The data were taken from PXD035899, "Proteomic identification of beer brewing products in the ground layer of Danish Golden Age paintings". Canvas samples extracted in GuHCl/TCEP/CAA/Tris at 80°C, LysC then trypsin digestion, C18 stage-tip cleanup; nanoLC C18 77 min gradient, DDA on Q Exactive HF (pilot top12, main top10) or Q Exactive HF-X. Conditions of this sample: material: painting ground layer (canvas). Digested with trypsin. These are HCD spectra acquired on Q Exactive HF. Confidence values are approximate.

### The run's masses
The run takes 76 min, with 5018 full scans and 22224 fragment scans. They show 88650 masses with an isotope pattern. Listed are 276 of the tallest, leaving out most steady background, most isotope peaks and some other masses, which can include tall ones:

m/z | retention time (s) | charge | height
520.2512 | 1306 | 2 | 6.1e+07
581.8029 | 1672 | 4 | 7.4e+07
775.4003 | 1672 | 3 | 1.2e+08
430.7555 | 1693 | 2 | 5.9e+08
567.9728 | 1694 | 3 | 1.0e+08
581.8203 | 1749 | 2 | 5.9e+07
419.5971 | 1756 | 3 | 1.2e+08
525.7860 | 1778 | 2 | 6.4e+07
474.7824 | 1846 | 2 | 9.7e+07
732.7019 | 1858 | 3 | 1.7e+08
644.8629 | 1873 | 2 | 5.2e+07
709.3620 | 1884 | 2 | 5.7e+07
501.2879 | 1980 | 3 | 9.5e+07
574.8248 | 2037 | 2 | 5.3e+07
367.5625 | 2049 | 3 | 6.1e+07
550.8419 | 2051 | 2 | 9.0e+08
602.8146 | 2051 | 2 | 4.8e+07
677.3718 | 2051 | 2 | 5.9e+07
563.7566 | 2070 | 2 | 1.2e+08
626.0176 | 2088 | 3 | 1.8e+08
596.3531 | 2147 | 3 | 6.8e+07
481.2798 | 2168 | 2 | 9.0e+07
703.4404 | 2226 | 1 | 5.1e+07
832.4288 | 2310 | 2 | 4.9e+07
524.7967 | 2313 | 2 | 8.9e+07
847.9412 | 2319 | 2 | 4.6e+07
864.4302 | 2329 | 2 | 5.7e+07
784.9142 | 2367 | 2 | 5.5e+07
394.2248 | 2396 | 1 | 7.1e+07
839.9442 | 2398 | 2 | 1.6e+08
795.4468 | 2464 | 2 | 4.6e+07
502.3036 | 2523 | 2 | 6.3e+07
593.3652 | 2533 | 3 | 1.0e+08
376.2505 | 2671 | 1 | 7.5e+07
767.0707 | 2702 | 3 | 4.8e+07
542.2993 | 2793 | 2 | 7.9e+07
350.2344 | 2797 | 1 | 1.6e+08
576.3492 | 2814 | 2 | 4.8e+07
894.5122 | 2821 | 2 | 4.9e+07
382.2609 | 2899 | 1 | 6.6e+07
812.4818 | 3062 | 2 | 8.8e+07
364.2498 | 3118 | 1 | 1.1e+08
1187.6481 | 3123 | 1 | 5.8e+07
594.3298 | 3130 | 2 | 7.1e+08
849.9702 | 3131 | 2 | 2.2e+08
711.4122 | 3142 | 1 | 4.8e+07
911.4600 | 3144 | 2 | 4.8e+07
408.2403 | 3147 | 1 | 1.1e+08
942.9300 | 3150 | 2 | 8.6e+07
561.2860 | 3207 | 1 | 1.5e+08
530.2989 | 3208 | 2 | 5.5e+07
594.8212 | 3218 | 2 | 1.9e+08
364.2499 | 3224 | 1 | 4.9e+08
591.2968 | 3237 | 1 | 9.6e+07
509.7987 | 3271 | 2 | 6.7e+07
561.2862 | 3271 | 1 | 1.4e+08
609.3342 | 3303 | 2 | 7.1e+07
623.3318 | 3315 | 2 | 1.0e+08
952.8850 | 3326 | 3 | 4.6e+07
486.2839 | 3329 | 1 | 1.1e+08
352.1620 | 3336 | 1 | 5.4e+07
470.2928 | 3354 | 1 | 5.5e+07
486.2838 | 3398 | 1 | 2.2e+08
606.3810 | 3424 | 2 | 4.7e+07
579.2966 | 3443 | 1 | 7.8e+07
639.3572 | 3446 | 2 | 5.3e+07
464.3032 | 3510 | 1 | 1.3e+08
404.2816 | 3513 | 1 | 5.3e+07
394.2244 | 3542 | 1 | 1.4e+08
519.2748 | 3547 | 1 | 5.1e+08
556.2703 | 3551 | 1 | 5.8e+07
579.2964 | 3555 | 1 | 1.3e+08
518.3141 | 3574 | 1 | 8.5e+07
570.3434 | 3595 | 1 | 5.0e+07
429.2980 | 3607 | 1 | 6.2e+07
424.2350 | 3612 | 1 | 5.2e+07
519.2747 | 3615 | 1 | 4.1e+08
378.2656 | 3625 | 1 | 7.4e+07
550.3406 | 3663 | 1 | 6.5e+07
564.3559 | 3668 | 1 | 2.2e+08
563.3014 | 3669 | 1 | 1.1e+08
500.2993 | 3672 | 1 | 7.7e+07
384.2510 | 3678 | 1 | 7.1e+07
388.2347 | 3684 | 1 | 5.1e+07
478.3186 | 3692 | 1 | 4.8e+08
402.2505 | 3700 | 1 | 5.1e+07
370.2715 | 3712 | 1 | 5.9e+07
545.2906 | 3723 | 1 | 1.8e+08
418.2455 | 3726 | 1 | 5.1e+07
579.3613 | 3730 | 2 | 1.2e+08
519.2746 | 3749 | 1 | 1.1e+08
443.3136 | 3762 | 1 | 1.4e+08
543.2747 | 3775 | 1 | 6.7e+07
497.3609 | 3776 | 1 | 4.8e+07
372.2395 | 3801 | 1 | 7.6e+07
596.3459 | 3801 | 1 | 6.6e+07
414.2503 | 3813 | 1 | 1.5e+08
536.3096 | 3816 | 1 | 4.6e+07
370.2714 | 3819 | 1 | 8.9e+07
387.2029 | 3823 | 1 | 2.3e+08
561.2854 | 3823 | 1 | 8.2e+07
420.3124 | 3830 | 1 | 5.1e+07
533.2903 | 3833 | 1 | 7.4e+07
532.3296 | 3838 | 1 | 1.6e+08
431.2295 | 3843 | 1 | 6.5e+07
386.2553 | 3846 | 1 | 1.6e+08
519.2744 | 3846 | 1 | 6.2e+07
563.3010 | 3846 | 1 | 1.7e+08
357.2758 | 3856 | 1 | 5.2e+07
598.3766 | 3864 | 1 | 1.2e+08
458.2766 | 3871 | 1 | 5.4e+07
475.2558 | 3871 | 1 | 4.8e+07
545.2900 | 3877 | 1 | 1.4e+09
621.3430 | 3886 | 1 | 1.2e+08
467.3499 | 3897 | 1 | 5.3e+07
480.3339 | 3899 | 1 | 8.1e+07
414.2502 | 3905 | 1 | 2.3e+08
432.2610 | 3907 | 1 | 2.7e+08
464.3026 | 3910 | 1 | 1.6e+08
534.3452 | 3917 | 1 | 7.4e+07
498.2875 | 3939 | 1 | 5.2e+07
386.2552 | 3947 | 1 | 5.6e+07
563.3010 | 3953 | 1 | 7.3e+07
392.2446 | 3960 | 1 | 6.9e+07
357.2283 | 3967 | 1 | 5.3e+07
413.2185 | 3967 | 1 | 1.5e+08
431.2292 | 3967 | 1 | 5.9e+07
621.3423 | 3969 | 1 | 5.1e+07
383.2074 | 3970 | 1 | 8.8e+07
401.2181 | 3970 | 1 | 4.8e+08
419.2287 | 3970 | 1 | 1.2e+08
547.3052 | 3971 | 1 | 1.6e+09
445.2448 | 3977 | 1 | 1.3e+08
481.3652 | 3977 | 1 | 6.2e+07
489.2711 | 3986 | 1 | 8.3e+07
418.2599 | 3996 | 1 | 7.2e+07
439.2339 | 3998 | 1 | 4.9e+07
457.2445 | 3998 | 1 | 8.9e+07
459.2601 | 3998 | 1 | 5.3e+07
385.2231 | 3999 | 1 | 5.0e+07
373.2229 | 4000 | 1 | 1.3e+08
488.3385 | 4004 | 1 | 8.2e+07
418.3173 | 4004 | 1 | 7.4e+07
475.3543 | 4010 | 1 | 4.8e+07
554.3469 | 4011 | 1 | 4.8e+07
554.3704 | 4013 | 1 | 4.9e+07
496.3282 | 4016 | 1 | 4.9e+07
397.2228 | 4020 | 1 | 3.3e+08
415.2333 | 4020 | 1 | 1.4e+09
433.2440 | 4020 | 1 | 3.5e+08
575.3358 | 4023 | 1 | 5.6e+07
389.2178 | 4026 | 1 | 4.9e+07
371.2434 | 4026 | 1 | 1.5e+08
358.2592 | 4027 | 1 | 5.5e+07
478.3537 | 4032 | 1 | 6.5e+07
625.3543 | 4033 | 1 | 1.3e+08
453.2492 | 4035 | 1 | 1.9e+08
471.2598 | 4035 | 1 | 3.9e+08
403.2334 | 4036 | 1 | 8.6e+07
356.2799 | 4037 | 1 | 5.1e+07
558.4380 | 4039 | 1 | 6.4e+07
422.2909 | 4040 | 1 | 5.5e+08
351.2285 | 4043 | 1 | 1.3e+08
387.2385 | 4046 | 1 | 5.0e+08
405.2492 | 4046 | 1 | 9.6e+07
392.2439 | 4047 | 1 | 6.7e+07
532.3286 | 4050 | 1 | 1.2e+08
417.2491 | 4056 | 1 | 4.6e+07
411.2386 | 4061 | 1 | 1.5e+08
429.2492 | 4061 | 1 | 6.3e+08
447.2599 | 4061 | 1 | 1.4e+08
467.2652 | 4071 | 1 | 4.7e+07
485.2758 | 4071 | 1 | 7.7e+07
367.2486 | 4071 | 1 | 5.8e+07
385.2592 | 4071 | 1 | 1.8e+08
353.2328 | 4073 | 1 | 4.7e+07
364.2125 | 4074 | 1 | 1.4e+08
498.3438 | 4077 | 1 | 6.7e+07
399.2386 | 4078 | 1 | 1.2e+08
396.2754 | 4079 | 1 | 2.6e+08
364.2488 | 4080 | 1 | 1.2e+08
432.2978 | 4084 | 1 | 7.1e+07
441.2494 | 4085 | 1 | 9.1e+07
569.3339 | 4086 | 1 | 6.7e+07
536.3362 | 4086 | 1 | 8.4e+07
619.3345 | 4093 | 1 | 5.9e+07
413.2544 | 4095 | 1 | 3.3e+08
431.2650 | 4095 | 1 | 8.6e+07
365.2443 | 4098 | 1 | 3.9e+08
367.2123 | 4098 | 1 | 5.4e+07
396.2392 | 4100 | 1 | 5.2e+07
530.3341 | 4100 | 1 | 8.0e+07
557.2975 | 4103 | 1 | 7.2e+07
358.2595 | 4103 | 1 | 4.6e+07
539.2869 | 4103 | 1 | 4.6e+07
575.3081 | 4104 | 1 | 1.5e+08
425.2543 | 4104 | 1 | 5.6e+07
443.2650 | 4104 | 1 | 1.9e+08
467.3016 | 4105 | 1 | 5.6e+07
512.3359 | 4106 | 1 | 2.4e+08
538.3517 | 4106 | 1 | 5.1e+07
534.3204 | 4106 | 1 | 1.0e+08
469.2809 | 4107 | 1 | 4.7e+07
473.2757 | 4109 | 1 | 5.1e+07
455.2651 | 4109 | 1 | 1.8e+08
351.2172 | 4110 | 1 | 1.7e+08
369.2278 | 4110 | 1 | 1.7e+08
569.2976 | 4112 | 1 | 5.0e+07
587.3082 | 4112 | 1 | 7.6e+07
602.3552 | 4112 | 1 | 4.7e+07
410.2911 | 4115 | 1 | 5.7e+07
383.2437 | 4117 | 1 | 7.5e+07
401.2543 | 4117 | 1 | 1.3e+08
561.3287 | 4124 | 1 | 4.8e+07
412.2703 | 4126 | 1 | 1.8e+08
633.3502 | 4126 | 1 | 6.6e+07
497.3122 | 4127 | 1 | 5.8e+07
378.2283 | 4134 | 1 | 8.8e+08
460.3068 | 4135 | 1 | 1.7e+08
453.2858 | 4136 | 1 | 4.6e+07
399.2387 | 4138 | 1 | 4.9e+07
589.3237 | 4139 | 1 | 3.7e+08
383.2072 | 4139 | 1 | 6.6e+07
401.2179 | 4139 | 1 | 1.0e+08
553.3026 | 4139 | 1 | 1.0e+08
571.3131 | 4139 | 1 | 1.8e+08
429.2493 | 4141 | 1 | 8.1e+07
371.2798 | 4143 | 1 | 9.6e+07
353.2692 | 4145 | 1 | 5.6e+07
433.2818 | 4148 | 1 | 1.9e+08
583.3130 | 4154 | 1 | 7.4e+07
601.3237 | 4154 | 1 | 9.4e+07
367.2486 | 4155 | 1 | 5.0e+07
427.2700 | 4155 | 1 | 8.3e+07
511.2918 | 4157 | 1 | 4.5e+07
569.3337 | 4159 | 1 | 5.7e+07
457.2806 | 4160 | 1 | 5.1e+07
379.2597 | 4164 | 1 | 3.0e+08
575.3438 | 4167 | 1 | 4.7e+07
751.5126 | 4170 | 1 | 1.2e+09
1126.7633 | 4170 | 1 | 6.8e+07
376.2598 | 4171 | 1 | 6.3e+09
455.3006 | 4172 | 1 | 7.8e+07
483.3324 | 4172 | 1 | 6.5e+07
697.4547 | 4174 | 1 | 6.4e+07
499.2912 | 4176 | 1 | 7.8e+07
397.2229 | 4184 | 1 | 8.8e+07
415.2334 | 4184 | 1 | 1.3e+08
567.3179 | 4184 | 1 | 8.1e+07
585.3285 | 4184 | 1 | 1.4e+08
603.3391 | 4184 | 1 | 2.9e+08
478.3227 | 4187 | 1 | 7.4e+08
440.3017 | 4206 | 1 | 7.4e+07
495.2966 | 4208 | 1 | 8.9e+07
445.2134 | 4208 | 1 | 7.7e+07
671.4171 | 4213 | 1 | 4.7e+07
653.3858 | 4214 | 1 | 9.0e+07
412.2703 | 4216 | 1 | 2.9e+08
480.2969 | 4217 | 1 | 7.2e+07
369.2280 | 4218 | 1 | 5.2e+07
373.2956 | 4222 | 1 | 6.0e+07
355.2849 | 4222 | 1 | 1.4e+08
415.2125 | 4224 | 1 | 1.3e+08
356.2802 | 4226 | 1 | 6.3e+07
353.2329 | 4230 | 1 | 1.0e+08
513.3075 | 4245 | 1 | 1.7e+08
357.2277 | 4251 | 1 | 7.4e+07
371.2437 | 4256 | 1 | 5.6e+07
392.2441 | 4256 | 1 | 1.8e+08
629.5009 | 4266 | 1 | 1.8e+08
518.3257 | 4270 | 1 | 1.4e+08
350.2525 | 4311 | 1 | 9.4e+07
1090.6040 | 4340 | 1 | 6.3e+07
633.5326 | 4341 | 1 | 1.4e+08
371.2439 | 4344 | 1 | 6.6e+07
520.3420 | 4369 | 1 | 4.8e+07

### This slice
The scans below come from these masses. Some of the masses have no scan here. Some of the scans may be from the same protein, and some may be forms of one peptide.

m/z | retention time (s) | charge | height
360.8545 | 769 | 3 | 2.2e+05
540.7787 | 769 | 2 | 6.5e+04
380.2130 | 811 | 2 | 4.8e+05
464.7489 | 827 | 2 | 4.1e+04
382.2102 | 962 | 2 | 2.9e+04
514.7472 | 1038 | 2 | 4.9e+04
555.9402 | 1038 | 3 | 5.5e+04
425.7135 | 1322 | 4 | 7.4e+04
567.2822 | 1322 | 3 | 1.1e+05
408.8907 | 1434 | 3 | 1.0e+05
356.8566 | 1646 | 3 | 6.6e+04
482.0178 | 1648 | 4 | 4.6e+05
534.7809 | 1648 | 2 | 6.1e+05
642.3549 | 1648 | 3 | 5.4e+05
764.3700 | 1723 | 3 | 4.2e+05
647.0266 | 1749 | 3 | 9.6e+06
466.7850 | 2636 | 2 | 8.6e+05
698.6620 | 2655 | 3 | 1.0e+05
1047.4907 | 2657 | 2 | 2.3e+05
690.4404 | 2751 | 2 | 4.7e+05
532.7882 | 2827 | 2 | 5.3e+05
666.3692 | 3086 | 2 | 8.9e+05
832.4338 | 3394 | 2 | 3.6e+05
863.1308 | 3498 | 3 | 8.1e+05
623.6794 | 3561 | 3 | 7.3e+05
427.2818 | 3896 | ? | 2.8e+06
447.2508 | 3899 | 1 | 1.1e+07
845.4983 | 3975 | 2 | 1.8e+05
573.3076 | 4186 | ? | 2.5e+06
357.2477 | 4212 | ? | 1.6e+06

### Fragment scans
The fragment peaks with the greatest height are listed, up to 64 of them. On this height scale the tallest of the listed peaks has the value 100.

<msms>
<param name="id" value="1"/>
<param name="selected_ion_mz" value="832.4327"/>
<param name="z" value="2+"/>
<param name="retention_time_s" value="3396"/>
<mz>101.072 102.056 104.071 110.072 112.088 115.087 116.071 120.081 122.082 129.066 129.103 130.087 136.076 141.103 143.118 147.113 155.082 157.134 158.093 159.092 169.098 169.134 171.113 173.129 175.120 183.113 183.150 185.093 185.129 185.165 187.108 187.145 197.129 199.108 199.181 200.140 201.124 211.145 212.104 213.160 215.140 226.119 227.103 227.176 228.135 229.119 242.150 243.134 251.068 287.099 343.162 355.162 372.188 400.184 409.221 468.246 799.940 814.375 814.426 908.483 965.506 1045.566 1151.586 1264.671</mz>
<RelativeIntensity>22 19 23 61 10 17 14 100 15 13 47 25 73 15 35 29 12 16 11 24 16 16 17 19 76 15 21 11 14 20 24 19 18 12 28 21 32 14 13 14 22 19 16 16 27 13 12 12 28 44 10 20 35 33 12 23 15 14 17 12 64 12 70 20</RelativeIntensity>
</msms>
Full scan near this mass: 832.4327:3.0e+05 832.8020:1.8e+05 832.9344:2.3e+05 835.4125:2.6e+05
Assignments:
175.120 y1
409.221 y3
908.483 y8
965.506 y9
1151.586 y10
1264.671 y11
287.099 b3
400.184 b4
158.093 y1-NH3
372.188 a4
343.162 int DNL
102.056 immonium E
112.088 immonium R-NH3
136.076 immonium Y
159.092 immonium W
ID: GDNLLWGGSLIEYAR
How sure: near certain, 99%
Protein: Elongation factor 1-gamma 2 (CFC21_110084, A0A9R1MMB9, Triticum aestivum)

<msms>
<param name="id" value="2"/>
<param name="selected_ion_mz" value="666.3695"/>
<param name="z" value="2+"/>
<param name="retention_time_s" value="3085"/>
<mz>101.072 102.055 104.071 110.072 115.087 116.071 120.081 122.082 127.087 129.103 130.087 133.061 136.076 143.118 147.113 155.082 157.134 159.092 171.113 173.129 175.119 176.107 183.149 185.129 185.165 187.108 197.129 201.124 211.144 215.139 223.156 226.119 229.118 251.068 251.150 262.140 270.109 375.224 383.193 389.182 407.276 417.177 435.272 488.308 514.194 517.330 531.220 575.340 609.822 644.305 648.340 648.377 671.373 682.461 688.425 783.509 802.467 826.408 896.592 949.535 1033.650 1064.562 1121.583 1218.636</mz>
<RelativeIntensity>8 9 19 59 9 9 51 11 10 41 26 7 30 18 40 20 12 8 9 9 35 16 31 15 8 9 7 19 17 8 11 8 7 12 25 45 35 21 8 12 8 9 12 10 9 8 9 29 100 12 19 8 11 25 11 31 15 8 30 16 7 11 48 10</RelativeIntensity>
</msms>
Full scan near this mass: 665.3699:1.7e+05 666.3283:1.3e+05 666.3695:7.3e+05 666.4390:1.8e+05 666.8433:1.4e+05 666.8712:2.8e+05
Assignments:
147.113 y1
262.140 y2
375.224 y3
488.308 y4
575.340 y5
688.425 y6
802.467 y7
949.535 y8
1064.562 y9
1121.583 y10
1218.636 y11
609.822 y11^2
211.144 b2
383.193 b4
644.305 b6
129.103 y1-H2O
130.087 y1-NH3
826.408 b8-H2O
183.149 a2
127.087 int PG-CO
155.082 int PG
173.129 int LS-CO
201.124 int LS
229.118 int LD
270.109 int PGD
417.177 int PGDF
531.220 int PGDFN
120.081 immonium F
ID: LPGDFNLSLLDK
How sure: near certain, 99%
Protein: Pyruvate decarboxylase isozyme 1 (PDC1, P06169, Saccharomyces cerevisiae) (or a close relative)

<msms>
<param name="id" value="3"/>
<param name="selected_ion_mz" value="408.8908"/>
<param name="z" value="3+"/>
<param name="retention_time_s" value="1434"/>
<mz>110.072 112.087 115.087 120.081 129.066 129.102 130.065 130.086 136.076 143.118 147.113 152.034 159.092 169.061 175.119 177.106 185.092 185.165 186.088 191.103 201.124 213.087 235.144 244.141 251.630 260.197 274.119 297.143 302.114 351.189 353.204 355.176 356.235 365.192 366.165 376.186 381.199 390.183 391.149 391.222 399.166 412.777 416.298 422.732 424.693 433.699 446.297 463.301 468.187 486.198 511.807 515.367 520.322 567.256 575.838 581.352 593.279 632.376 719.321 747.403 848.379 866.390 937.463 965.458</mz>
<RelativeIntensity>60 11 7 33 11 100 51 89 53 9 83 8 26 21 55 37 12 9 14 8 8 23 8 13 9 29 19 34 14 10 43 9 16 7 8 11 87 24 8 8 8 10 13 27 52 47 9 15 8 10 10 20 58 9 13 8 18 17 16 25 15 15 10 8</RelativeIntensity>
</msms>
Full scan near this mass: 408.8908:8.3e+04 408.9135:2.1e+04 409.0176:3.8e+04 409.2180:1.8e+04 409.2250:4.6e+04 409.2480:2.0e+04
Assignments:
147.113 y1
260.197 y2
446.297 y4
632.376 y5
747.403 y6
422.732 y7^2
244.141 b2
381.199 b3
191.103 b3^2
593.279 b5
297.143 b5^2
390.183 b6^2
866.390 b7
433.699 b7^2
965.458 b8
129.102 y1-H2O
130.086 y1-NH3
848.379 b7-H2O
424.693 b7-H2O^2
353.204 a3
937.463 a8
185.092 int PD-CO
213.087 int PD
274.119 int WS
302.114 int DW
399.166 int PDW
486.198 int PDWS
110.072 immonium H
112.087 immonium R-NH3
159.092 immonium W
ID: RSHPDWSVLK
How sure: near certain, 99%
Protein: Alpha-amylase/trypsin inhibitor CMa (IAT1, P28041, Hordeum vulgare)

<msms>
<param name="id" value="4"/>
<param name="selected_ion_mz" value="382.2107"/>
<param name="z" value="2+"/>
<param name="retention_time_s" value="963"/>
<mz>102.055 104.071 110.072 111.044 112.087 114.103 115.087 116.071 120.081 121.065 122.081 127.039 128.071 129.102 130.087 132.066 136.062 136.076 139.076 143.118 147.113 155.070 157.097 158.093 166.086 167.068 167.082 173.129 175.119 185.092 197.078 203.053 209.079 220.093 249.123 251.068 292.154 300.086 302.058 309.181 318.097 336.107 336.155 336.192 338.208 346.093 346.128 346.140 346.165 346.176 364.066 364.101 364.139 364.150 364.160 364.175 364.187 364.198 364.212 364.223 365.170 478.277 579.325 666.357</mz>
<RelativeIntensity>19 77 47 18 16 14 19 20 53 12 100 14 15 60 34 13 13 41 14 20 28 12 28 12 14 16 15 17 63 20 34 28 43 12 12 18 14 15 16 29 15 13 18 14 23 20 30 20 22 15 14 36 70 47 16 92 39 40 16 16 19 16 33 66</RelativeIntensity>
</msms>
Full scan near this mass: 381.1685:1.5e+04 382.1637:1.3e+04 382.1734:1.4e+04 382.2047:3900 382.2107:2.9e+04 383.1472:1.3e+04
Assignments:
175.119 y1
579.325 y5
666.357 y6
185.092 b2
158.093 y1-NH3
167.082 b2-H2O
157.097 a2
112.087 immonium R-NH3
120.081 immonium F
ID: PSFSVAR
How sure: toss-up, 55%
Could also be: PSTFVGR [long shot, 5%]; another sequence or form [toss-up, 40%]

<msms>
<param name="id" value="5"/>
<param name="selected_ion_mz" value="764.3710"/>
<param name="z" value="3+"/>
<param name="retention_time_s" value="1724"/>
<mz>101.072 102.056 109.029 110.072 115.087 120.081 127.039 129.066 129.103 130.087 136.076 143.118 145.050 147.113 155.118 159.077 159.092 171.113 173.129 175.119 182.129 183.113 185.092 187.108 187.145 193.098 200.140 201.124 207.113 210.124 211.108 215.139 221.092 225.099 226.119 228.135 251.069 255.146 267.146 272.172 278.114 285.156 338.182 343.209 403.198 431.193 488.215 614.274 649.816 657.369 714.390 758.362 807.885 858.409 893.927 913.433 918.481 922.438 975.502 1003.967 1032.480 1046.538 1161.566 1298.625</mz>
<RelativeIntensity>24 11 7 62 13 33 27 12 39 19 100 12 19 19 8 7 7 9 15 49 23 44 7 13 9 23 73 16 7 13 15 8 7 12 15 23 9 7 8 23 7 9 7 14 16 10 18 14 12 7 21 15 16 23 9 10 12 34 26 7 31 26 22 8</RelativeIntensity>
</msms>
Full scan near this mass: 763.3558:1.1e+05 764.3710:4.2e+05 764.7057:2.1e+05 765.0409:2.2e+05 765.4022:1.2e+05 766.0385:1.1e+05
Assignments:
175.119 y1
272.172 y2
343.209 y3
657.369 y7
714.390 y8
918.481 y10
975.502 y11
1046.538 y12
1161.566 y13
1298.625 y14
649.816 y14^2
807.885 y18^2
858.409 y19^2
893.927 y20^2
922.438 y21^2
1003.967 y22^2
1032.480 y23^2
228.135 b2
285.156 b3
255.146 y2-NH3
913.433 y21-H2O^2
210.124 b2-H2O
211.108 b2-NH3
267.146 b3-H2O
431.193 b4-NH3
488.215 b5-NH3
614.274 b13-H2O^2
101.072 a1
200.140 a2
758.362 parent-H2O^3
129.066 int GA
143.118 int GI-CO
159.077 int TG
171.113 int GI
193.098 int GY-CO
221.092 int GY
278.114 int GYG
110.072 immonium H
120.081 immonium F
136.076 immonium Y
ID: QVGYGATGTGTHDAGGFGGSGIAPR
How sure: near certain, 99%
Protein: Dehydrin (CFC21_060618, A0A9R1GRY0, Triticum aestivum)

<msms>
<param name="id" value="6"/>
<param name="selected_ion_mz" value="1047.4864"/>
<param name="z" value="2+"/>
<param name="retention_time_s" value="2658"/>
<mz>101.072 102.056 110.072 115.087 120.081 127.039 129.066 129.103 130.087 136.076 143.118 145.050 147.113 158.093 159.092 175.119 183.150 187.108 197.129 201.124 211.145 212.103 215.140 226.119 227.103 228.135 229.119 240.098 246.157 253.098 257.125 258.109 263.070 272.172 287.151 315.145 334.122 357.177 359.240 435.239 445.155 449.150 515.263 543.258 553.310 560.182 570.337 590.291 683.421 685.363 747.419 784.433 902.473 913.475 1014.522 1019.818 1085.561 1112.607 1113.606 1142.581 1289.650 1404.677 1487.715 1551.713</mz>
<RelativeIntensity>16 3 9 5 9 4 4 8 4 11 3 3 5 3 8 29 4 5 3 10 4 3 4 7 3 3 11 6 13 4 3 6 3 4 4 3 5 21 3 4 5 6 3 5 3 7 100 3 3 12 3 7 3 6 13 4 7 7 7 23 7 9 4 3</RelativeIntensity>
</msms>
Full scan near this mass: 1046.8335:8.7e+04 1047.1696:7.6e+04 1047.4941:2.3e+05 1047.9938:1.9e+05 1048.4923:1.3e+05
Assignments:
175.119 y1
246.157 y2
359.240 y3
570.337 y5
685.363 y6
784.433 y7
913.475 y8
1014.522 y9
1085.561 y10
1142.581 y11
1289.650 y12
1404.677 y13
1551.713 y14
229.119 b2
357.177 b3
543.258 b4
158.093 y1-NH3
553.310 y5-NH3
1487.715 y14-CH4SO
201.124 a2
515.263 a4
129.066 int GA
212.103 int PN
228.135 int NI
240.098 int EQ-H2O
258.109 int EQ
263.070 int M[Oxidation]D
287.151 int QW-CO
315.145 int QW
334.122 int WM[Oxidation]
449.150 int WM[Oxidation]D
101.072 immonium Q
102.056 immonium E
120.081 immonium F
159.092 immonium W
ID: VEQWM[Oxidation]DFGATEVDPNIAR
How sure: near certain, 99%
Protein: Elongation factor 1-gamma 2 (CFC21_110084, A0A9R1MMB9, Triticum aestivum)

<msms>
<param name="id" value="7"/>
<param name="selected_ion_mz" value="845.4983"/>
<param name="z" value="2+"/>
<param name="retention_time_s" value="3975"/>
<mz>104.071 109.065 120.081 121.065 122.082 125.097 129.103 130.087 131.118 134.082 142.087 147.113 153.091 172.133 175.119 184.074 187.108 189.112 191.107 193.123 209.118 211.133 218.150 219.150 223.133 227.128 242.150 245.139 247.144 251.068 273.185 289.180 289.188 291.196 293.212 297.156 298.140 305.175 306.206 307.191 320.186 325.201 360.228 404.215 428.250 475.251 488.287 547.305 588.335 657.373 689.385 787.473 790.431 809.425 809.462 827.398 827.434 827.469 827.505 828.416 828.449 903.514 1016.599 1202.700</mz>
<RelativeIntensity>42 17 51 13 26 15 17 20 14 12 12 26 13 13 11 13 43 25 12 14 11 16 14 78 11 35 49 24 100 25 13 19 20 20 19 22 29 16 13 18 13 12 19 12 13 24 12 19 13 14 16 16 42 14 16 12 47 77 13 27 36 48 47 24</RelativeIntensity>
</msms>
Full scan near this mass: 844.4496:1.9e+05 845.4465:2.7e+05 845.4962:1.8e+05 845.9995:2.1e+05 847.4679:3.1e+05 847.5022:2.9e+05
Assignments:
147.113 y1
218.150 y2
289.188 y3
404.215 y4
475.251 y5
588.335 y6
689.385 y7
790.431 y8
903.514 y9
1016.599 y10
1202.700 y11
247.144 b2
360.228 b3
488.287 b4
787.473 b6
129.103 y1-H2O
130.087 y1-NH3
219.150 a2
428.250 int LQK[Carboxymethyl]
120.081 immonium F
ID: FVLQK[Carboxymethyl]LLTTIADAAK
How sure: likely, 75%
Could also be: another sequence or form [long shot, 25%]
Protein: Pyruvate decarboxylase isozyme 1 (PDC1, P06169, Saccharomyces cerevisiae), if the peptide is right

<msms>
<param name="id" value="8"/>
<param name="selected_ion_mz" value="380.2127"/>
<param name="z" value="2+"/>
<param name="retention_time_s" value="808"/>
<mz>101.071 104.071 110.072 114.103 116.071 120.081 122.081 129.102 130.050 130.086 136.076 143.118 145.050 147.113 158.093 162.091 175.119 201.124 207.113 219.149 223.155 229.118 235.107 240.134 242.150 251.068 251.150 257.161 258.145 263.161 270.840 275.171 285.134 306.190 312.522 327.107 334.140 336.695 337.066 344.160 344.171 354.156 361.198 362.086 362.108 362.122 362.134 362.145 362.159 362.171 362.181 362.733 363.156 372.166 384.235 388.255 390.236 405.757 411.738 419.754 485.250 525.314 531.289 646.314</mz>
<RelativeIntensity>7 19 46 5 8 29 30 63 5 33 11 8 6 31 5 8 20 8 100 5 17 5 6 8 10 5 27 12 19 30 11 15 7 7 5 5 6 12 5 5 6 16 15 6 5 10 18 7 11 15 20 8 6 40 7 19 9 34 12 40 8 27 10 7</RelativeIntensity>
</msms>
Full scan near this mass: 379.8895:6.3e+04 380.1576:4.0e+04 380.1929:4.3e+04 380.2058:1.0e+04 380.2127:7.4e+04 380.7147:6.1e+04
Assignments:
147.113 y1
275.171 y3
388.255 y4
525.314 y5
263.161 y5^2
235.107 b2
372.166 b3
485.250 b4
129.102 y1-H2O
130.086 y1-NH3
257.161 y3-H2O
258.145 y3-NH3
354.156 b3-H2O
207.113 a2
344.171 a3
223.155 int HL-CO
242.150 int LAG
251.150 int HL
110.072 immonium H
120.081 immonium F
ID: FSHLAGK
How sure: very likely, 85%
Could also be: another sequence or form [long shot, 15%]
Protein: Cupin type-1 domain-containing protein (CFC21_100648, A0A9R1M1D9, Triticum aestivum)

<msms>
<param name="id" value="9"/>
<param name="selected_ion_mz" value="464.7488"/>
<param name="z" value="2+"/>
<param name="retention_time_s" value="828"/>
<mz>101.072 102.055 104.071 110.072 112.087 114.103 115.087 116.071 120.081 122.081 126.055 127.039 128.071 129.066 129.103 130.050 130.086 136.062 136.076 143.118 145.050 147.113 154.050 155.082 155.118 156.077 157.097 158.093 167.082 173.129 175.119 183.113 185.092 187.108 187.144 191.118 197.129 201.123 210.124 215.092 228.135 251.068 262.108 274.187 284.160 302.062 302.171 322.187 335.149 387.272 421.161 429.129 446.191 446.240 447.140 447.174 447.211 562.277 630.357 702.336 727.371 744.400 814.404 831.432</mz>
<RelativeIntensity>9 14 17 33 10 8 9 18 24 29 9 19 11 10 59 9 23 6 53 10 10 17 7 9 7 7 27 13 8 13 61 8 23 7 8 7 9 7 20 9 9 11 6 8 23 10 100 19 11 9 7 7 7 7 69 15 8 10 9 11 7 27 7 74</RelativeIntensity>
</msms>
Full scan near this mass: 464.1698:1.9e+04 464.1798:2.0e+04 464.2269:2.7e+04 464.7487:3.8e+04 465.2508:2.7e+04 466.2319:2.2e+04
Assignments:
175.119 y1
274.187 y2
387.272 y3
630.357 y5
744.400 y6
831.432 y7
185.092 b2
158.093 y1-NH3
727.371 y6-NH3
814.404 y7-NH3
167.082 b2-H2O
157.097 a2
102.055 immonium E
112.087 immonium R-NH3
ID: PSNNELVR
How sure: near certain, 99%
Protein: Small ribosomal subunit protein eS8A (RPS8A, P0CX39, Saccharomyces cerevisiae)

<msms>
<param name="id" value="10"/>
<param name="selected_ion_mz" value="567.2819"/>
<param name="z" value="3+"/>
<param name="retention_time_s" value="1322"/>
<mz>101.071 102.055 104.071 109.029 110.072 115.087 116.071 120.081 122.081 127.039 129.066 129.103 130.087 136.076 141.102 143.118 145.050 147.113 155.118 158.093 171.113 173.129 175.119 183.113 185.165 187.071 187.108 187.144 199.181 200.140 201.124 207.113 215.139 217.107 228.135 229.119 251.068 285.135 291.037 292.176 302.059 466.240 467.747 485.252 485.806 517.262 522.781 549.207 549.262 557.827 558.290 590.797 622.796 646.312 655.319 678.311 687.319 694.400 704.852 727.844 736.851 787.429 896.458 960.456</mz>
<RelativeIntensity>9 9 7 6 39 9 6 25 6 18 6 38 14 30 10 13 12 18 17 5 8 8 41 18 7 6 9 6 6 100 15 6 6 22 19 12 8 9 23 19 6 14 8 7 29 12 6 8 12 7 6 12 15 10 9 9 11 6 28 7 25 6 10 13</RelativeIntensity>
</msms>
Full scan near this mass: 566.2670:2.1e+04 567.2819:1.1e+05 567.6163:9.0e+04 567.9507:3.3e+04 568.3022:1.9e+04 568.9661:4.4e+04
Assignments:
175.119 y1
960.456 y7
549.262 y8^2
622.796 y9^2
687.319 y10^2
736.851 y11^2
228.135 b2
158.093 y1-NH3
694.400 y5-CH4SO
896.458 y7-CH4SO
517.262 y8-CH4SO^2
590.797 y9-CH4SO^2
655.319 y10-CH4SO^2
678.311 y10-H2O^2
704.852 y11-CH4SO^2
727.844 y11-H2O^2
200.140 a2
102.055 immonium E
110.072 immonium H
120.081 immonium F
ID: NIVEFHSDHM[Oxidation]K[Carboxymethyl]IR
How sure: likely, 70%
Could also be: another sequence or form [long shot, 30%]
Protein: Pyruvate decarboxylase isozyme 1 (PDC1, P06169, Saccharomyces cerevisiae), if the peptide is right

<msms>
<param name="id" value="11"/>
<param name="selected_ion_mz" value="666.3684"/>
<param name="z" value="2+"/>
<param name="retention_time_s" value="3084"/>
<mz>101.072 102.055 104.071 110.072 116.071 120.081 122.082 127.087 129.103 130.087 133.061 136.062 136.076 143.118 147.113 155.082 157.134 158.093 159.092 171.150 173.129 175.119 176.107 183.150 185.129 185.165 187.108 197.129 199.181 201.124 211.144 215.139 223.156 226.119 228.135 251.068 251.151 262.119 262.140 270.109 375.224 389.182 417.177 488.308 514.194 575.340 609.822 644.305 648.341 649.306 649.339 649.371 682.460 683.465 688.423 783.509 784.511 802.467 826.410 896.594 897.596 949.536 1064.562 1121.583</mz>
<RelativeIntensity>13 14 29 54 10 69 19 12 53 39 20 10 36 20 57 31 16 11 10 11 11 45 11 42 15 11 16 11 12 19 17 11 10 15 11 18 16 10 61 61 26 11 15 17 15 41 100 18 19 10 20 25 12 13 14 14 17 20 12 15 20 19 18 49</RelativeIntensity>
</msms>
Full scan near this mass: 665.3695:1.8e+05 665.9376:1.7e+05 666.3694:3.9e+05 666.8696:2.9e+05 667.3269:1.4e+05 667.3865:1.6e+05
The same precursor as scan 2 and at about the same time. Recurring here: scan 2's y4, y5, y6, y7, y8, y9, y10 and y11^2.
Assignments:
147.113 y1
262.140 y2
375.224 y3
488.308 y4
575.340 y5
688.423 y6
802.467 y7
949.536 y8
1064.562 y9
1121.583 y10
609.822 y11^2
211.144 b2
644.305 b6
129.103 y1-H2O
130.087 y1-NH3
826.410 b8-H2O
183.150 a2
127.087 int PG-CO
155.082 int PG
173.129 int LS-CO
201.124 int LS
228.135 int NL
262.119 int FN
270.109 int PGD
417.177 int PGDF
120.081 immonium F
ID: LPGDFNLSLLDK
How sure: near certain, 99%
Protein: Pyruvate decarboxylase isozyme 1 (PDC1, P06169, Saccharomyces cerevisiae) (or a close relative)

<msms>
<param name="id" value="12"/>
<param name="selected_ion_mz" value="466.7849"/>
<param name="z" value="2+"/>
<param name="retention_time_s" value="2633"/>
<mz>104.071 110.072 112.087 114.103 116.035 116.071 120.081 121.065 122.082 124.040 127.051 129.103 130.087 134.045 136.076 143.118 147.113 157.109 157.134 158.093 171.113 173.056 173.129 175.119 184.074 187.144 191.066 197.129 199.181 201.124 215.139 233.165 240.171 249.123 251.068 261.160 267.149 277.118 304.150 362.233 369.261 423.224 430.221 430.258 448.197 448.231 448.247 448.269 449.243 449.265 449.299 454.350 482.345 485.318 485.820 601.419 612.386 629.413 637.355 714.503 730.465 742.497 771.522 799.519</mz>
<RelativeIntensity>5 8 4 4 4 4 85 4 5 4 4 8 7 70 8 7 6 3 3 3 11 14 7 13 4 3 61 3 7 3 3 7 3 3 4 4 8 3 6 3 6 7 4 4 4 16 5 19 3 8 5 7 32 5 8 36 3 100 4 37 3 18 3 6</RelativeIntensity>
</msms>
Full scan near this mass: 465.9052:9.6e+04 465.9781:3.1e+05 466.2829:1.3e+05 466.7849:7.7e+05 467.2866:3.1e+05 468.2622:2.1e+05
Assignments:
134.045 y1
191.066 y2
304.150 y3
369.261 b3
482.345 b4
629.413 b5
742.497 b6
799.519 b7
116.035 y1-H2O
173.056 y2-H2O
233.165 b4-NH3^2
612.386 b5-NH3
454.350 a4
601.419 a5
714.503 a6
771.522 a7
143.118 int IG-CO
171.113 int IG
261.160 int LF
112.087 immonium R-NH3
120.081 immonium F
ID: RVILFIGD
How sure: near certain, 98%
Protein: Pyruvate decarboxylase isozyme 1 (PDC1, P06169, Saccharomyces cerevisiae) (or a close relative)

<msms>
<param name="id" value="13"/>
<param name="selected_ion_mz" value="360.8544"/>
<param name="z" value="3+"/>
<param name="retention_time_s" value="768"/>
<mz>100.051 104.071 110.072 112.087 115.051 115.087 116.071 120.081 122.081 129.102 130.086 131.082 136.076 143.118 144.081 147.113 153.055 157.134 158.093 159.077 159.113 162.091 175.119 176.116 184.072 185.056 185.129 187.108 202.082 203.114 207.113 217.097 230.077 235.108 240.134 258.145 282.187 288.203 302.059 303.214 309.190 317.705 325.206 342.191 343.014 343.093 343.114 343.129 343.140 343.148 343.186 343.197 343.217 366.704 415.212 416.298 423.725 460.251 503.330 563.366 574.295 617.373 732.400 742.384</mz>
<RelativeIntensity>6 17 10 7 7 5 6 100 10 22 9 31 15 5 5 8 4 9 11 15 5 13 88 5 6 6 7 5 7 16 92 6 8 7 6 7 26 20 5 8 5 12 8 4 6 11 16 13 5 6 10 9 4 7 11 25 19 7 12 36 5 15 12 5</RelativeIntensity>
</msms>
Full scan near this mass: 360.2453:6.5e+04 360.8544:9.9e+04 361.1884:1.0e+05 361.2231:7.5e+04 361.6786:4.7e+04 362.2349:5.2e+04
Assignments:
175.119 y1
288.203 y2
416.298 y3
503.330 y4
617.373 y5
309.190 y5^2
732.400 y6
366.704 y6^2
423.725 y7^2
235.108 b2
158.093 y1-NH3
415.212 y7-NH3^2
217.097 b2-H2O
207.113 a2
184.072 int NS-H2O
202.082 int NS
230.077 int ND
112.087 immonium R-NH3
120.081 immonium F
ID: SFNDNSKIR
How sure: near certain, 99%
Protein: Pyruvate decarboxylase isozyme 1 (PDC1, P06169, Saccharomyces cerevisiae)

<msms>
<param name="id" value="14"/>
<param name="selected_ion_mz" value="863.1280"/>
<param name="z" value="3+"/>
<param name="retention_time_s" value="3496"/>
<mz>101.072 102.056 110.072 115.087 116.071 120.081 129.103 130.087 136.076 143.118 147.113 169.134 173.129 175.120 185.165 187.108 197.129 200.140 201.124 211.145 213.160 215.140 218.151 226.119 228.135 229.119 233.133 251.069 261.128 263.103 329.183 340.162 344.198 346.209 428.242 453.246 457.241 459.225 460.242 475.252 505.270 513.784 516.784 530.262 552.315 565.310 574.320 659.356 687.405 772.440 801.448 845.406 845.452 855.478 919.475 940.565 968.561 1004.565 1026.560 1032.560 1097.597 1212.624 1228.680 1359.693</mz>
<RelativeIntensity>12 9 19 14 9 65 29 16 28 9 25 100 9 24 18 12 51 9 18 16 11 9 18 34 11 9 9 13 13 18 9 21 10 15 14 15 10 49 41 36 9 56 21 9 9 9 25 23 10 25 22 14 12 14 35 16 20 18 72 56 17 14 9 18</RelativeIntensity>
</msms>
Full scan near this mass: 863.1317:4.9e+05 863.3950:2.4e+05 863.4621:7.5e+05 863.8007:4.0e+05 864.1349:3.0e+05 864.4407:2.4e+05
Assignments:
147.113 y1
218.151 y2
346.209 y3
475.252 y4
574.320 y5
687.405 y6
801.448 y7
1026.560 y9
513.784 y9^2
1097.597 y10
1212.624 y11
1359.693 y12
659.356 b5
772.440 b6
919.475 b7
460.242 b7^2
1032.560 b8
516.784 b8^2
565.310 b9^2
1228.680 b10
129.103 y1-H2O
130.087 y1-NH3
200.140 y2-H2O
201.124 y2-NH3
329.183 y3-NH3
457.241 y4-H2O
505.270 y9-NH3^2
855.478 b7-CH4SO
968.561 b8-CH4SO
1004.565 a8
169.134 int PV-CO
185.165 int LV-CO
197.129 int PV
211.145 int LP
213.160 int LV
226.119 int PQ
228.135 int NL
229.119 int VE
233.133 int M[Oxidation]I-CO
261.128 int M[Oxidation]I
263.103 int FD
340.162 int PQN
344.198 int PVF
453.246 int PQNL
459.225 int PVFD
530.262 int PVFDA
552.315 int PQNLV
101.072 immonium Q
102.056 immonium E
120.081 immonium F
ID: IRM[Oxidation]IEIM[Oxidation]LPVFDAPQNLVEQAK
How sure: near certain, 99%
Protein: Pyruvate decarboxylase isozyme 1 (PDC1, P06169, Saccharomyces cerevisiae)

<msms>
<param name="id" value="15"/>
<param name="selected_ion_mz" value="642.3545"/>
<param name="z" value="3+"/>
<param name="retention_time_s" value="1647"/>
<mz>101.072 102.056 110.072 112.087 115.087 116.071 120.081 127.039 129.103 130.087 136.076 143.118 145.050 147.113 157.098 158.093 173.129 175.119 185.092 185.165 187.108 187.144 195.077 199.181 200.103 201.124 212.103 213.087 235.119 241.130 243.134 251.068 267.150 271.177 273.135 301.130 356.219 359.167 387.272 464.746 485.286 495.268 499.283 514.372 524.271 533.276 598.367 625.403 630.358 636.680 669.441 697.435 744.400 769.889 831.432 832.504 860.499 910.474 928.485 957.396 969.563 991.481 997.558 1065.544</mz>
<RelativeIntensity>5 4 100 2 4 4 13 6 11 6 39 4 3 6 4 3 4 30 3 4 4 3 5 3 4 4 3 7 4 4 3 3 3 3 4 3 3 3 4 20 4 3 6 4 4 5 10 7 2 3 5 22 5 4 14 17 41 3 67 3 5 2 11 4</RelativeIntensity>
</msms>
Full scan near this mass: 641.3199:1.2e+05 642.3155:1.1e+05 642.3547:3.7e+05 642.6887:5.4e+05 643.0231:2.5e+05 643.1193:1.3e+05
Compared with scan 9, this peptide measures about 996.56 Da heavier. The peaks in common include scan 9's y1, y3, y5, y6 and y7.
Assignments:
175.119 y1
387.272 y3
630.358 y5
744.400 y6
831.432 y7
928.485 y8
464.746 y8^2
1065.544 y9
533.276 y9^2
598.367 b6
697.435 b7
860.499 b8
997.558 b9
499.283 b9^2
769.889 b14^2
158.093 y1-NH3
910.474 y8-H2O
524.271 y9-H2O^2
241.130 b2-NH3
669.441 a7
832.504 a8
969.563 a9
636.680 parent-NH3^3
129.103 int GV-CO
157.098 int GV
185.092 int PS
235.119 int HP
243.134 int EL
273.135 int YH-CO
301.130 int YH
102.056 immonium E
110.072 immonium H
112.087 immonium R-NH3
136.076 immonium Y
ID: TRIAGVVYHPSNNELVR
How sure: near certain, 99%
Protein: Small ribosomal subunit protein eS8A (RPS8A, P0CX39, Saccharomyces cerevisiae)

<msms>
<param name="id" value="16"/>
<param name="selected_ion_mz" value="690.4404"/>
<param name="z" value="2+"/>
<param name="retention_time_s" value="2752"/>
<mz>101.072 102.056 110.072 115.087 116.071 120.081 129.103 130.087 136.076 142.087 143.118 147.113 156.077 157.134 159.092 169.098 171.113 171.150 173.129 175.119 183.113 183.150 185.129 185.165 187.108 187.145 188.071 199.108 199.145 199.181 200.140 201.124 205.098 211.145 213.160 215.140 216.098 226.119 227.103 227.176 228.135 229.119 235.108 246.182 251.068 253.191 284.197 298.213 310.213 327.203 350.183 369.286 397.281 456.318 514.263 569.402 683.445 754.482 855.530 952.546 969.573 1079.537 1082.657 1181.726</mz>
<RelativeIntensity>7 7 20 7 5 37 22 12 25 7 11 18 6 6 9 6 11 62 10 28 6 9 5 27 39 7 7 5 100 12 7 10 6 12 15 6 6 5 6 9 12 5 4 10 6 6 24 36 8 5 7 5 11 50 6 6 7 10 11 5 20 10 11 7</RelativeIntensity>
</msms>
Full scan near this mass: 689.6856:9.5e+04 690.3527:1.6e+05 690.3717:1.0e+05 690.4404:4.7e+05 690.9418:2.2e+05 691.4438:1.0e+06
Assignments:
147.113 y1
246.182 y2
456.318 y4
569.402 y5
683.445 y6
754.482 y7
855.530 y8
969.573 y9
1082.657 y10
1181.726 y11
199.145 b2
298.213 b3
129.103 y1-H2O
130.087 y1-NH3
952.546 y9-NH3
171.150 a2
183.150 int LP-CO
185.165 int VL-CO
200.140 int LN-CO
211.145 int LP
213.160 int VL
216.098 int NT
228.135 int LN
310.213 int PLV
327.203 int VLN
ID: VVVLNTANLPLVK
How sure: near certain, 99%
Protein: Cupin type-1 domain-containing protein (CFC21_100648, A0A9R1M1D9, Triticum aestivum)

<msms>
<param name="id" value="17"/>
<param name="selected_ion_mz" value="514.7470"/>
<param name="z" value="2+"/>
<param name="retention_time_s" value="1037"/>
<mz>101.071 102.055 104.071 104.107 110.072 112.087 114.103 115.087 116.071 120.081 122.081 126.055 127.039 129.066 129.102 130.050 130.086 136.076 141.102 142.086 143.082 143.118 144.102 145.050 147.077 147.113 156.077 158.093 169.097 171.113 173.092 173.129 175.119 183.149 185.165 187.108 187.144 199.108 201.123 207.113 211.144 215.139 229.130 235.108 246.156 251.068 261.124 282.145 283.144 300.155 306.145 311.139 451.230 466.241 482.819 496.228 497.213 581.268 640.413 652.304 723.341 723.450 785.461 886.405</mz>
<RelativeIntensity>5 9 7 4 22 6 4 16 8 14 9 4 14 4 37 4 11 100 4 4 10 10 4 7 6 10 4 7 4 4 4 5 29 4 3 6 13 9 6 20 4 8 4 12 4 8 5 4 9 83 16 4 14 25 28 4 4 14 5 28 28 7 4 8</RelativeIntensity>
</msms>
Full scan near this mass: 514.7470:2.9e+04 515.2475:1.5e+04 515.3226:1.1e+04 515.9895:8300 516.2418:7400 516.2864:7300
Assignments:
175.119 y1
246.156 y2
466.241 y4
581.268 y5
652.304 y6
723.341 y7
886.405 y8
143.082 b2
306.145 b3
158.093 y1-NH3
229.130 y2-NH3
115.087 a2
112.087 immonium R-NH3
136.076 immonium Y
ID: AAYAADGYAR
How sure: near certain, 99%
Protein: Pyruvate decarboxylase isozyme 1 (PDC1, P06169, Saccharomyces cerevisiae) (or a close relative)

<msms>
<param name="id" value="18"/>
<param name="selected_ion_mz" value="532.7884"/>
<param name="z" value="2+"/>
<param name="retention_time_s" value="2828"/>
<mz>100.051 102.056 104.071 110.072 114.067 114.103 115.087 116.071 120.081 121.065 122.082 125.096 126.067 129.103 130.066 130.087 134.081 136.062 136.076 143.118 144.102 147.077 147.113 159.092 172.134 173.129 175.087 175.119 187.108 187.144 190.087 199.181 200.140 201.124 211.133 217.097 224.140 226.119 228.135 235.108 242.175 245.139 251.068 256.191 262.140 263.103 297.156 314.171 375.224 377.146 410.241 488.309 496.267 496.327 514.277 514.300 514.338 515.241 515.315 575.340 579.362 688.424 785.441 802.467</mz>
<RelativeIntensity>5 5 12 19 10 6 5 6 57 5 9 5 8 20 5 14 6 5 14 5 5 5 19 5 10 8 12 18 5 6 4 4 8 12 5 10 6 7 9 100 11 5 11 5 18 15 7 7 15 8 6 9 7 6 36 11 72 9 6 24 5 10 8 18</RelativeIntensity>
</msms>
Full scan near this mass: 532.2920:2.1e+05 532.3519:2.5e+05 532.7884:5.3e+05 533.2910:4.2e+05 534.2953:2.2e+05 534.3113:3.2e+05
Relative to scan 11, this peptide measures about 267.16 Da lighter. Recurring here: that scan's y1, y2, y3, y4, y5, y6 and y7. Shifted by that mass: scan 11's b6 to 377.146 (b3 here).
Assignments:
147.113 y1
262.140 y2
375.224 y3
488.309 y4
575.340 y5
688.424 y6
802.467 y7
263.103 b2
377.146 b3
129.103 y1-H2O
130.087 y1-NH3
785.441 y7-NH3
235.108 a2
120.081 immonium F
ID: DFNLSLLDK
How sure: near certain, 99%
Protein: Pyruvate decarboxylase isozyme 1 (PDC1, P06169, Saccharomyces cerevisiae) (or a close relative)

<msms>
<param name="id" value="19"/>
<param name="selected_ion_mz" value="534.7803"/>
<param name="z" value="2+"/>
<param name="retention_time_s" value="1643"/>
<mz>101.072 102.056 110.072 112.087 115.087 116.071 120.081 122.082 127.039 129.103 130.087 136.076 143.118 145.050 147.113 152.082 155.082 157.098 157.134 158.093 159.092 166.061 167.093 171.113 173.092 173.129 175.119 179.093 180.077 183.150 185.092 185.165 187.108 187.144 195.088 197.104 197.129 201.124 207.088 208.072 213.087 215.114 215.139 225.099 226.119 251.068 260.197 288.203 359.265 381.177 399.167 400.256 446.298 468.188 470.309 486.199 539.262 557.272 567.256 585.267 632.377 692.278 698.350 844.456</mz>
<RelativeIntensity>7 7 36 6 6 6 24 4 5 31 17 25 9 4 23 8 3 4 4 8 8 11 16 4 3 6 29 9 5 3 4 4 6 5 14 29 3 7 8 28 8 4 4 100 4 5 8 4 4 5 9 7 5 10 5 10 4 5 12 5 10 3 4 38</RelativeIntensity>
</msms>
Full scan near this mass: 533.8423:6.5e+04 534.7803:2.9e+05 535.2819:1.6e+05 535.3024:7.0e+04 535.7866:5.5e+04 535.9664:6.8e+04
Compared with scan 3, this peptide measures about 156.10 Da lighter. Recurring here: scan 3's y1, y2, y4 and y5. Moved by the same mass: that scan's b3 to 225.099 (b2 here).
Assignments:
147.113 y1
260.197 y2
359.265 y3
446.298 y4
632.377 y5
844.456 y7
225.099 b2
129.103 y1-H2O
130.087 y1-NH3
215.139 y4-NH3^2
207.088 b2-H2O
692.278 b6-H2O
197.104 a2
185.092 int PD-CO
187.108 int SV
213.087 int PD
399.167 int PDW
486.199 int PDWS
585.267 int PDWSV
698.350 int PDWSVL
110.072 immonium H
159.092 immonium W
ID: SHPDWSVLK
How sure: near certain, 99%
Protein: Alpha-amylase/trypsin inhibitor CMa (IAT1, P28041, Hordeum vulgare)

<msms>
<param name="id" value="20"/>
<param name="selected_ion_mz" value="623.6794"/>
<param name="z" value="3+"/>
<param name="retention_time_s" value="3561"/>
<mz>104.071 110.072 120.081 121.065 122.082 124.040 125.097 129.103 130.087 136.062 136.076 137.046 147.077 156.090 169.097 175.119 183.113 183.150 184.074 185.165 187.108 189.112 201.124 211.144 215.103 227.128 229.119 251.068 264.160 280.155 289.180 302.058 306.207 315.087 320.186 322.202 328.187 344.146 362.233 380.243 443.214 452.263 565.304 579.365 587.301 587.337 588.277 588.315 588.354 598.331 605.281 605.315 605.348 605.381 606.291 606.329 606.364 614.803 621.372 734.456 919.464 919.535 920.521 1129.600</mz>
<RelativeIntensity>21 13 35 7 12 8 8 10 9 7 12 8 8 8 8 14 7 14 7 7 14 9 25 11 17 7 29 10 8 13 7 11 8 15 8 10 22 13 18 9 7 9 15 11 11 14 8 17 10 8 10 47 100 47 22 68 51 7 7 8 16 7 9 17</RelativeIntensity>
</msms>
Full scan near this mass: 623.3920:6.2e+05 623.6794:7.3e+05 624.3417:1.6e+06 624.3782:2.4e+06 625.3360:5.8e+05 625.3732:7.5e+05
Assignments:
598.331 y6
919.464 y9
1129.600 y11
565.304 y11^2
229.119 b2
129.103 y1-H2O
130.087 y1-NH3
201.124 a2
110.072 immonium H
120.081 immonium F
ID: IDIDVLAPLSSFAATAHK
How sure: toss-up, 60%
Could also be: another sequence or form [toss-up, 40%]
Protein: Adenylosuccinate lyase (ADE13, Q05911, Saccharomyces cerevisiae), if the peptide is right

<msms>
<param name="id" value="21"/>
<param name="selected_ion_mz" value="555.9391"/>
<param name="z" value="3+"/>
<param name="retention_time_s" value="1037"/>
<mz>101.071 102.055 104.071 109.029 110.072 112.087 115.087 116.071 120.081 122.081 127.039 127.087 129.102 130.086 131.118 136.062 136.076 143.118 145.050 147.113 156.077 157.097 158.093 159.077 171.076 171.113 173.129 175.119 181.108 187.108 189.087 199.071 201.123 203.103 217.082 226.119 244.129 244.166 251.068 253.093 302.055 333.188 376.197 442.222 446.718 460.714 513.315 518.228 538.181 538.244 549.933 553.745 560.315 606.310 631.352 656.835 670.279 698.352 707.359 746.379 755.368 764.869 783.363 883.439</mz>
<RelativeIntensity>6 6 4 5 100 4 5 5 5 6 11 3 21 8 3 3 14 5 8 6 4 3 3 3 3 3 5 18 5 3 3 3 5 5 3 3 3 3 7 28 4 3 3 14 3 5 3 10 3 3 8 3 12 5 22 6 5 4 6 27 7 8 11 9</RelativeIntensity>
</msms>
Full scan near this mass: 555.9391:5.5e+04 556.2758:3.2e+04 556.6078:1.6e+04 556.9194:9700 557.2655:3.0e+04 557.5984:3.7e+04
Assignments:
175.119 y1
333.188 y3
560.315 y6
631.352 y7
746.379 y8
883.439 y9
442.222 y9^2
606.310 y13^2
656.835 y14^2
707.359 y15^2
764.869 y16^2
253.093 b2
670.279 b7
783.363 b8
460.714 b9^2
518.228 b10^2
553.745 b11^2
158.093 y1-NH3
698.352 y15-H2O^2
755.368 a8
549.933 parent-H2O^3
143.118 int GL-CO
159.077 int TG
171.113 int GL
189.087 int DT-CO
199.071 int DT-H2O
203.103 int TT
217.082 int DT
110.072 immonium H
112.087 immonium R-NH3
ID: HDTTGTGLHDAGGLGTR
How sure: near certain, 99%
Protein: Dehydrin (CFC21_060618, A0A9R1GRY0, Triticum aestivum)

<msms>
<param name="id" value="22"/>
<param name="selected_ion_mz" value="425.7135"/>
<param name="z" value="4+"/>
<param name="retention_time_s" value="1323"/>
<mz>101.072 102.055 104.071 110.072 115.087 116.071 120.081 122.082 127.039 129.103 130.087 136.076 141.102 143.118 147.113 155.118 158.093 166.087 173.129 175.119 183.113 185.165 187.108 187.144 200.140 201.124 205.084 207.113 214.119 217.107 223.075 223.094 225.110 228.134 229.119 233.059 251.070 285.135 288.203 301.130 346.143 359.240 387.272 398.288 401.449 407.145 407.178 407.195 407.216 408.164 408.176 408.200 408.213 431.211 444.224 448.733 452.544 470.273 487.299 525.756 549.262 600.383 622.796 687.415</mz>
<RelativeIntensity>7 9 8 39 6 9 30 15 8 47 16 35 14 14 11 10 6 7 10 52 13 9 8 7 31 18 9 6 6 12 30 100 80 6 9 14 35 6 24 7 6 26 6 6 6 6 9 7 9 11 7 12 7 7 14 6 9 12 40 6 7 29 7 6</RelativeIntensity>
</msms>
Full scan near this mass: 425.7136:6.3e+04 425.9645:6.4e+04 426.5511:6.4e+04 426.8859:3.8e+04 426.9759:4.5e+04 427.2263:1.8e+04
Assignments:
175.119 y1
288.203 y2
549.262 y8^2
622.796 y9^2
228.134 b2
158.093 y1-NH3
200.140 a2
102.055 immonium E
110.072 immonium H
120.081 immonium F
ID: NIVEFHSDHM[Oxidation]K[Carboxymethyl]IR
How sure: long shot, 30%
Could also be: another sequence or form [likely, 70%]
Protein: Pyruvate decarboxylase isozyme 1 (PDC1, P06169, Saccharomyces cerevisiae), if the peptide is right

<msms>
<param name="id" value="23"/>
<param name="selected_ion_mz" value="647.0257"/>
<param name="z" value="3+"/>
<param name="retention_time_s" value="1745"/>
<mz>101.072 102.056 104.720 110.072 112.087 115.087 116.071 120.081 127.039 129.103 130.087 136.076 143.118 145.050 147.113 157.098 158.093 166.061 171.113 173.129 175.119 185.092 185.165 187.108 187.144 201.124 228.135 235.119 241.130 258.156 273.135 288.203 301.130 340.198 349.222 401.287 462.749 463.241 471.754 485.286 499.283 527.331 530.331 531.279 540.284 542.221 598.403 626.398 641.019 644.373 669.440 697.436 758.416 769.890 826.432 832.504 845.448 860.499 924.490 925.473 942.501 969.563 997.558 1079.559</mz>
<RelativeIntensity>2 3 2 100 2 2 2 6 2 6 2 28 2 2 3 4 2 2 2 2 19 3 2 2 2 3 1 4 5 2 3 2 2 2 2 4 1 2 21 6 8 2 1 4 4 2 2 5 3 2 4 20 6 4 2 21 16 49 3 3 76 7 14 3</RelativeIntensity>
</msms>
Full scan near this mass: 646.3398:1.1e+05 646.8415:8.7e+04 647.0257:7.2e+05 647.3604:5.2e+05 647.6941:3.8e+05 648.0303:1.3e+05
Assignments:
288.203 y2
401.287 y3
530.331 y4
644.373 y5
758.416 y6
845.448 y7
942.501 y8
471.754 y8^2
1079.559 y9
540.284 y9^2
258.156 b2
697.436 b7
349.222 b7^2
860.499 b8
997.558 b9
499.283 b9^2
769.890 b14^2
826.432 b15^2
924.490 y8-H2O
925.473 y8-NH3
462.749 y8-H2O^2
463.241 y8-NH3^2
531.279 y9-H2O^2
241.130 b2-NH3
669.440 a7
832.504 a8
969.563 a9
641.019 parent-H2O^3
129.103 int GV-CO
157.098 int GV
185.092 int PS
228.135 int AGV
235.119 int HP
273.135 int YH-CO
301.130 int YH
542.221 int PSNNE
102.056 immonium E
110.072 immonium H
112.087 immonium R-NH3
136.076 immonium Y
ID: TRIAGVVYHPSNNELVR[Methyl]
How sure: long shot, 15%
Could also be: TRIAGVVYHPSNNE[Methyl]LVR [long shot, 10%]; another sequence or form [likely, 75%]
Protein: Small ribosomal subunit protein eS8A (RPS8A, P0CX39, Saccharomyces cerevisiae), if the peptide is right

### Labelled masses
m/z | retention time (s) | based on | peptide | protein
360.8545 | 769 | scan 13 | SFNDNSKIR | PDC1
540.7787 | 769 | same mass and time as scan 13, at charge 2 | SFNDNSKIR | PDC1
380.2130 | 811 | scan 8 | FSHLAGK | Cupin type-1 domain-containing protein (A0A9R1M1D9)
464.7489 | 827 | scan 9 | PSNNELVR | RPS8A
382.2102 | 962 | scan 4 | PSFSVAR (uncertain) | -
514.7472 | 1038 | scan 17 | AAYAADGYAR | PDC1 (or a close relative)
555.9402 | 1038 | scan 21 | HDTTGTGLHDAGGLGTR | Dehydrin (A0A9R1GRY0)
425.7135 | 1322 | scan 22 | NIVEFHSDHM[Oxidation]K[Carboxymethyl]IR (only a guess) | PDC1, if the peptide is right
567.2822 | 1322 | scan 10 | NIVEFHSDHM[Oxidation]K[Carboxymethyl]IR (uncertain) | PDC1, if the peptide is right
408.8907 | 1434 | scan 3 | RSHPDWSVLK | IAT1
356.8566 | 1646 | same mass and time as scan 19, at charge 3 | SHPDWSVLK | IAT1
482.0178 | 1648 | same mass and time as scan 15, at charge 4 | TRIAGVVYHPSNNELVR | RPS8A
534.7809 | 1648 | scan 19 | SHPDWSVLK | IAT1
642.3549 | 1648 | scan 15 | TRIAGVVYHPSNNELVR | RPS8A
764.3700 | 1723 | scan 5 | QVGYGATGTGTHDAGGFGGSGIAPR | Dehydrin (A0A9R1GRY0)
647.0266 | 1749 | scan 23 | TRIAGVVYHPSNNELVR[Methyl] (only a guess) | RPS8A, if the peptide is right
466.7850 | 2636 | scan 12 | RVILFIGD | PDC1 (or a close relative)
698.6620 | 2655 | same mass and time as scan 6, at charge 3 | VEQWM[Oxidation]DFGATEVDPNIAR | Elongation factor 1-gamma 2 (A0A9R1MMB9)
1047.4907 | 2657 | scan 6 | VEQWM[Oxidation]DFGATEVDPNIAR | Elongation factor 1-gamma 2 (A0A9R1MMB9)
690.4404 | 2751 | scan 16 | VVVLNTANLPLVK | Cupin type-1 domain-containing protein (A0A9R1M1D9)
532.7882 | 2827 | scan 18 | DFNLSLLDK | PDC1 (or a close relative)
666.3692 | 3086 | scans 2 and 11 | LPGDFNLSLLDK | PDC1 (or a close relative)
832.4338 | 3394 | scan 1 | GDNLLWGGSLIEYAR | Elongation factor 1-gamma 2 (A0A9R1MMB9)
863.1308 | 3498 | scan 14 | IRM[Oxidation]IEIM[Oxidation]LPVFDAPQNLVEQAK | PDC1
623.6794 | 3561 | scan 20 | IDIDVLAPLSSFAATAHK (uncertain) | ADE13, if the peptide is right
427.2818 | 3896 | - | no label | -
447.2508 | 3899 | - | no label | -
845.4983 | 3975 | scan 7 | FVLQK[Carboxymethyl]LLTTIADAAK (uncertain) | PDC1, if the peptide is right
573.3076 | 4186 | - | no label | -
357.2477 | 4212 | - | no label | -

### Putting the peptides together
- Scans 1 and 6: 2 peptides of Elongation factor 1-gamma 2 (CFC21_110084, A0A9R1MMB9, Triticum aestivum). These scans cover residues 79-111 of its 413 residues.
- Scans 2, 11, 12, 13, 14, 17 and 18: 6 peptides of Pyruvate decarboxylase isozyme 1 (PDC1, P06169, Saccharomyces cerevisiae). These scans cover residues 25-36, 54-63, 437-444 and 526-554 of its 563 residues. 4 of the peptides could also come from a close relative. Scans 7, 10 and 22 may belong here too.
- Scans 3 and 19: 2 peptides of Alpha-amylase/trypsin inhibitor CMa (IAT1, P28041, Hordeum vulgare). These scans cover residues 97-106 of its 145 residues.
- Scans 5 and 21: 2 peptides of Dehydrin (CFC21_060618, A0A9R1GRY0, Triticum aestivum). These scans cover residues 94-135 of its 430 residues.
- Scans 8 and 16: 2 peptides of Cupin type-1 domain-containing protein (CFC21_100648, A0A9R1M1D9, Triticum aestivum). These scans cover residues 210-222 and 312-318 of its 358 residues.
- Scans 9 and 15: 2 peptides of Small ribosomal subunit protein eS8A (RPS8A, P0CX39, Saccharomyces cerevisiae). These scans cover residues 76-92 of its 200 residues. Scan 23 may belong here too.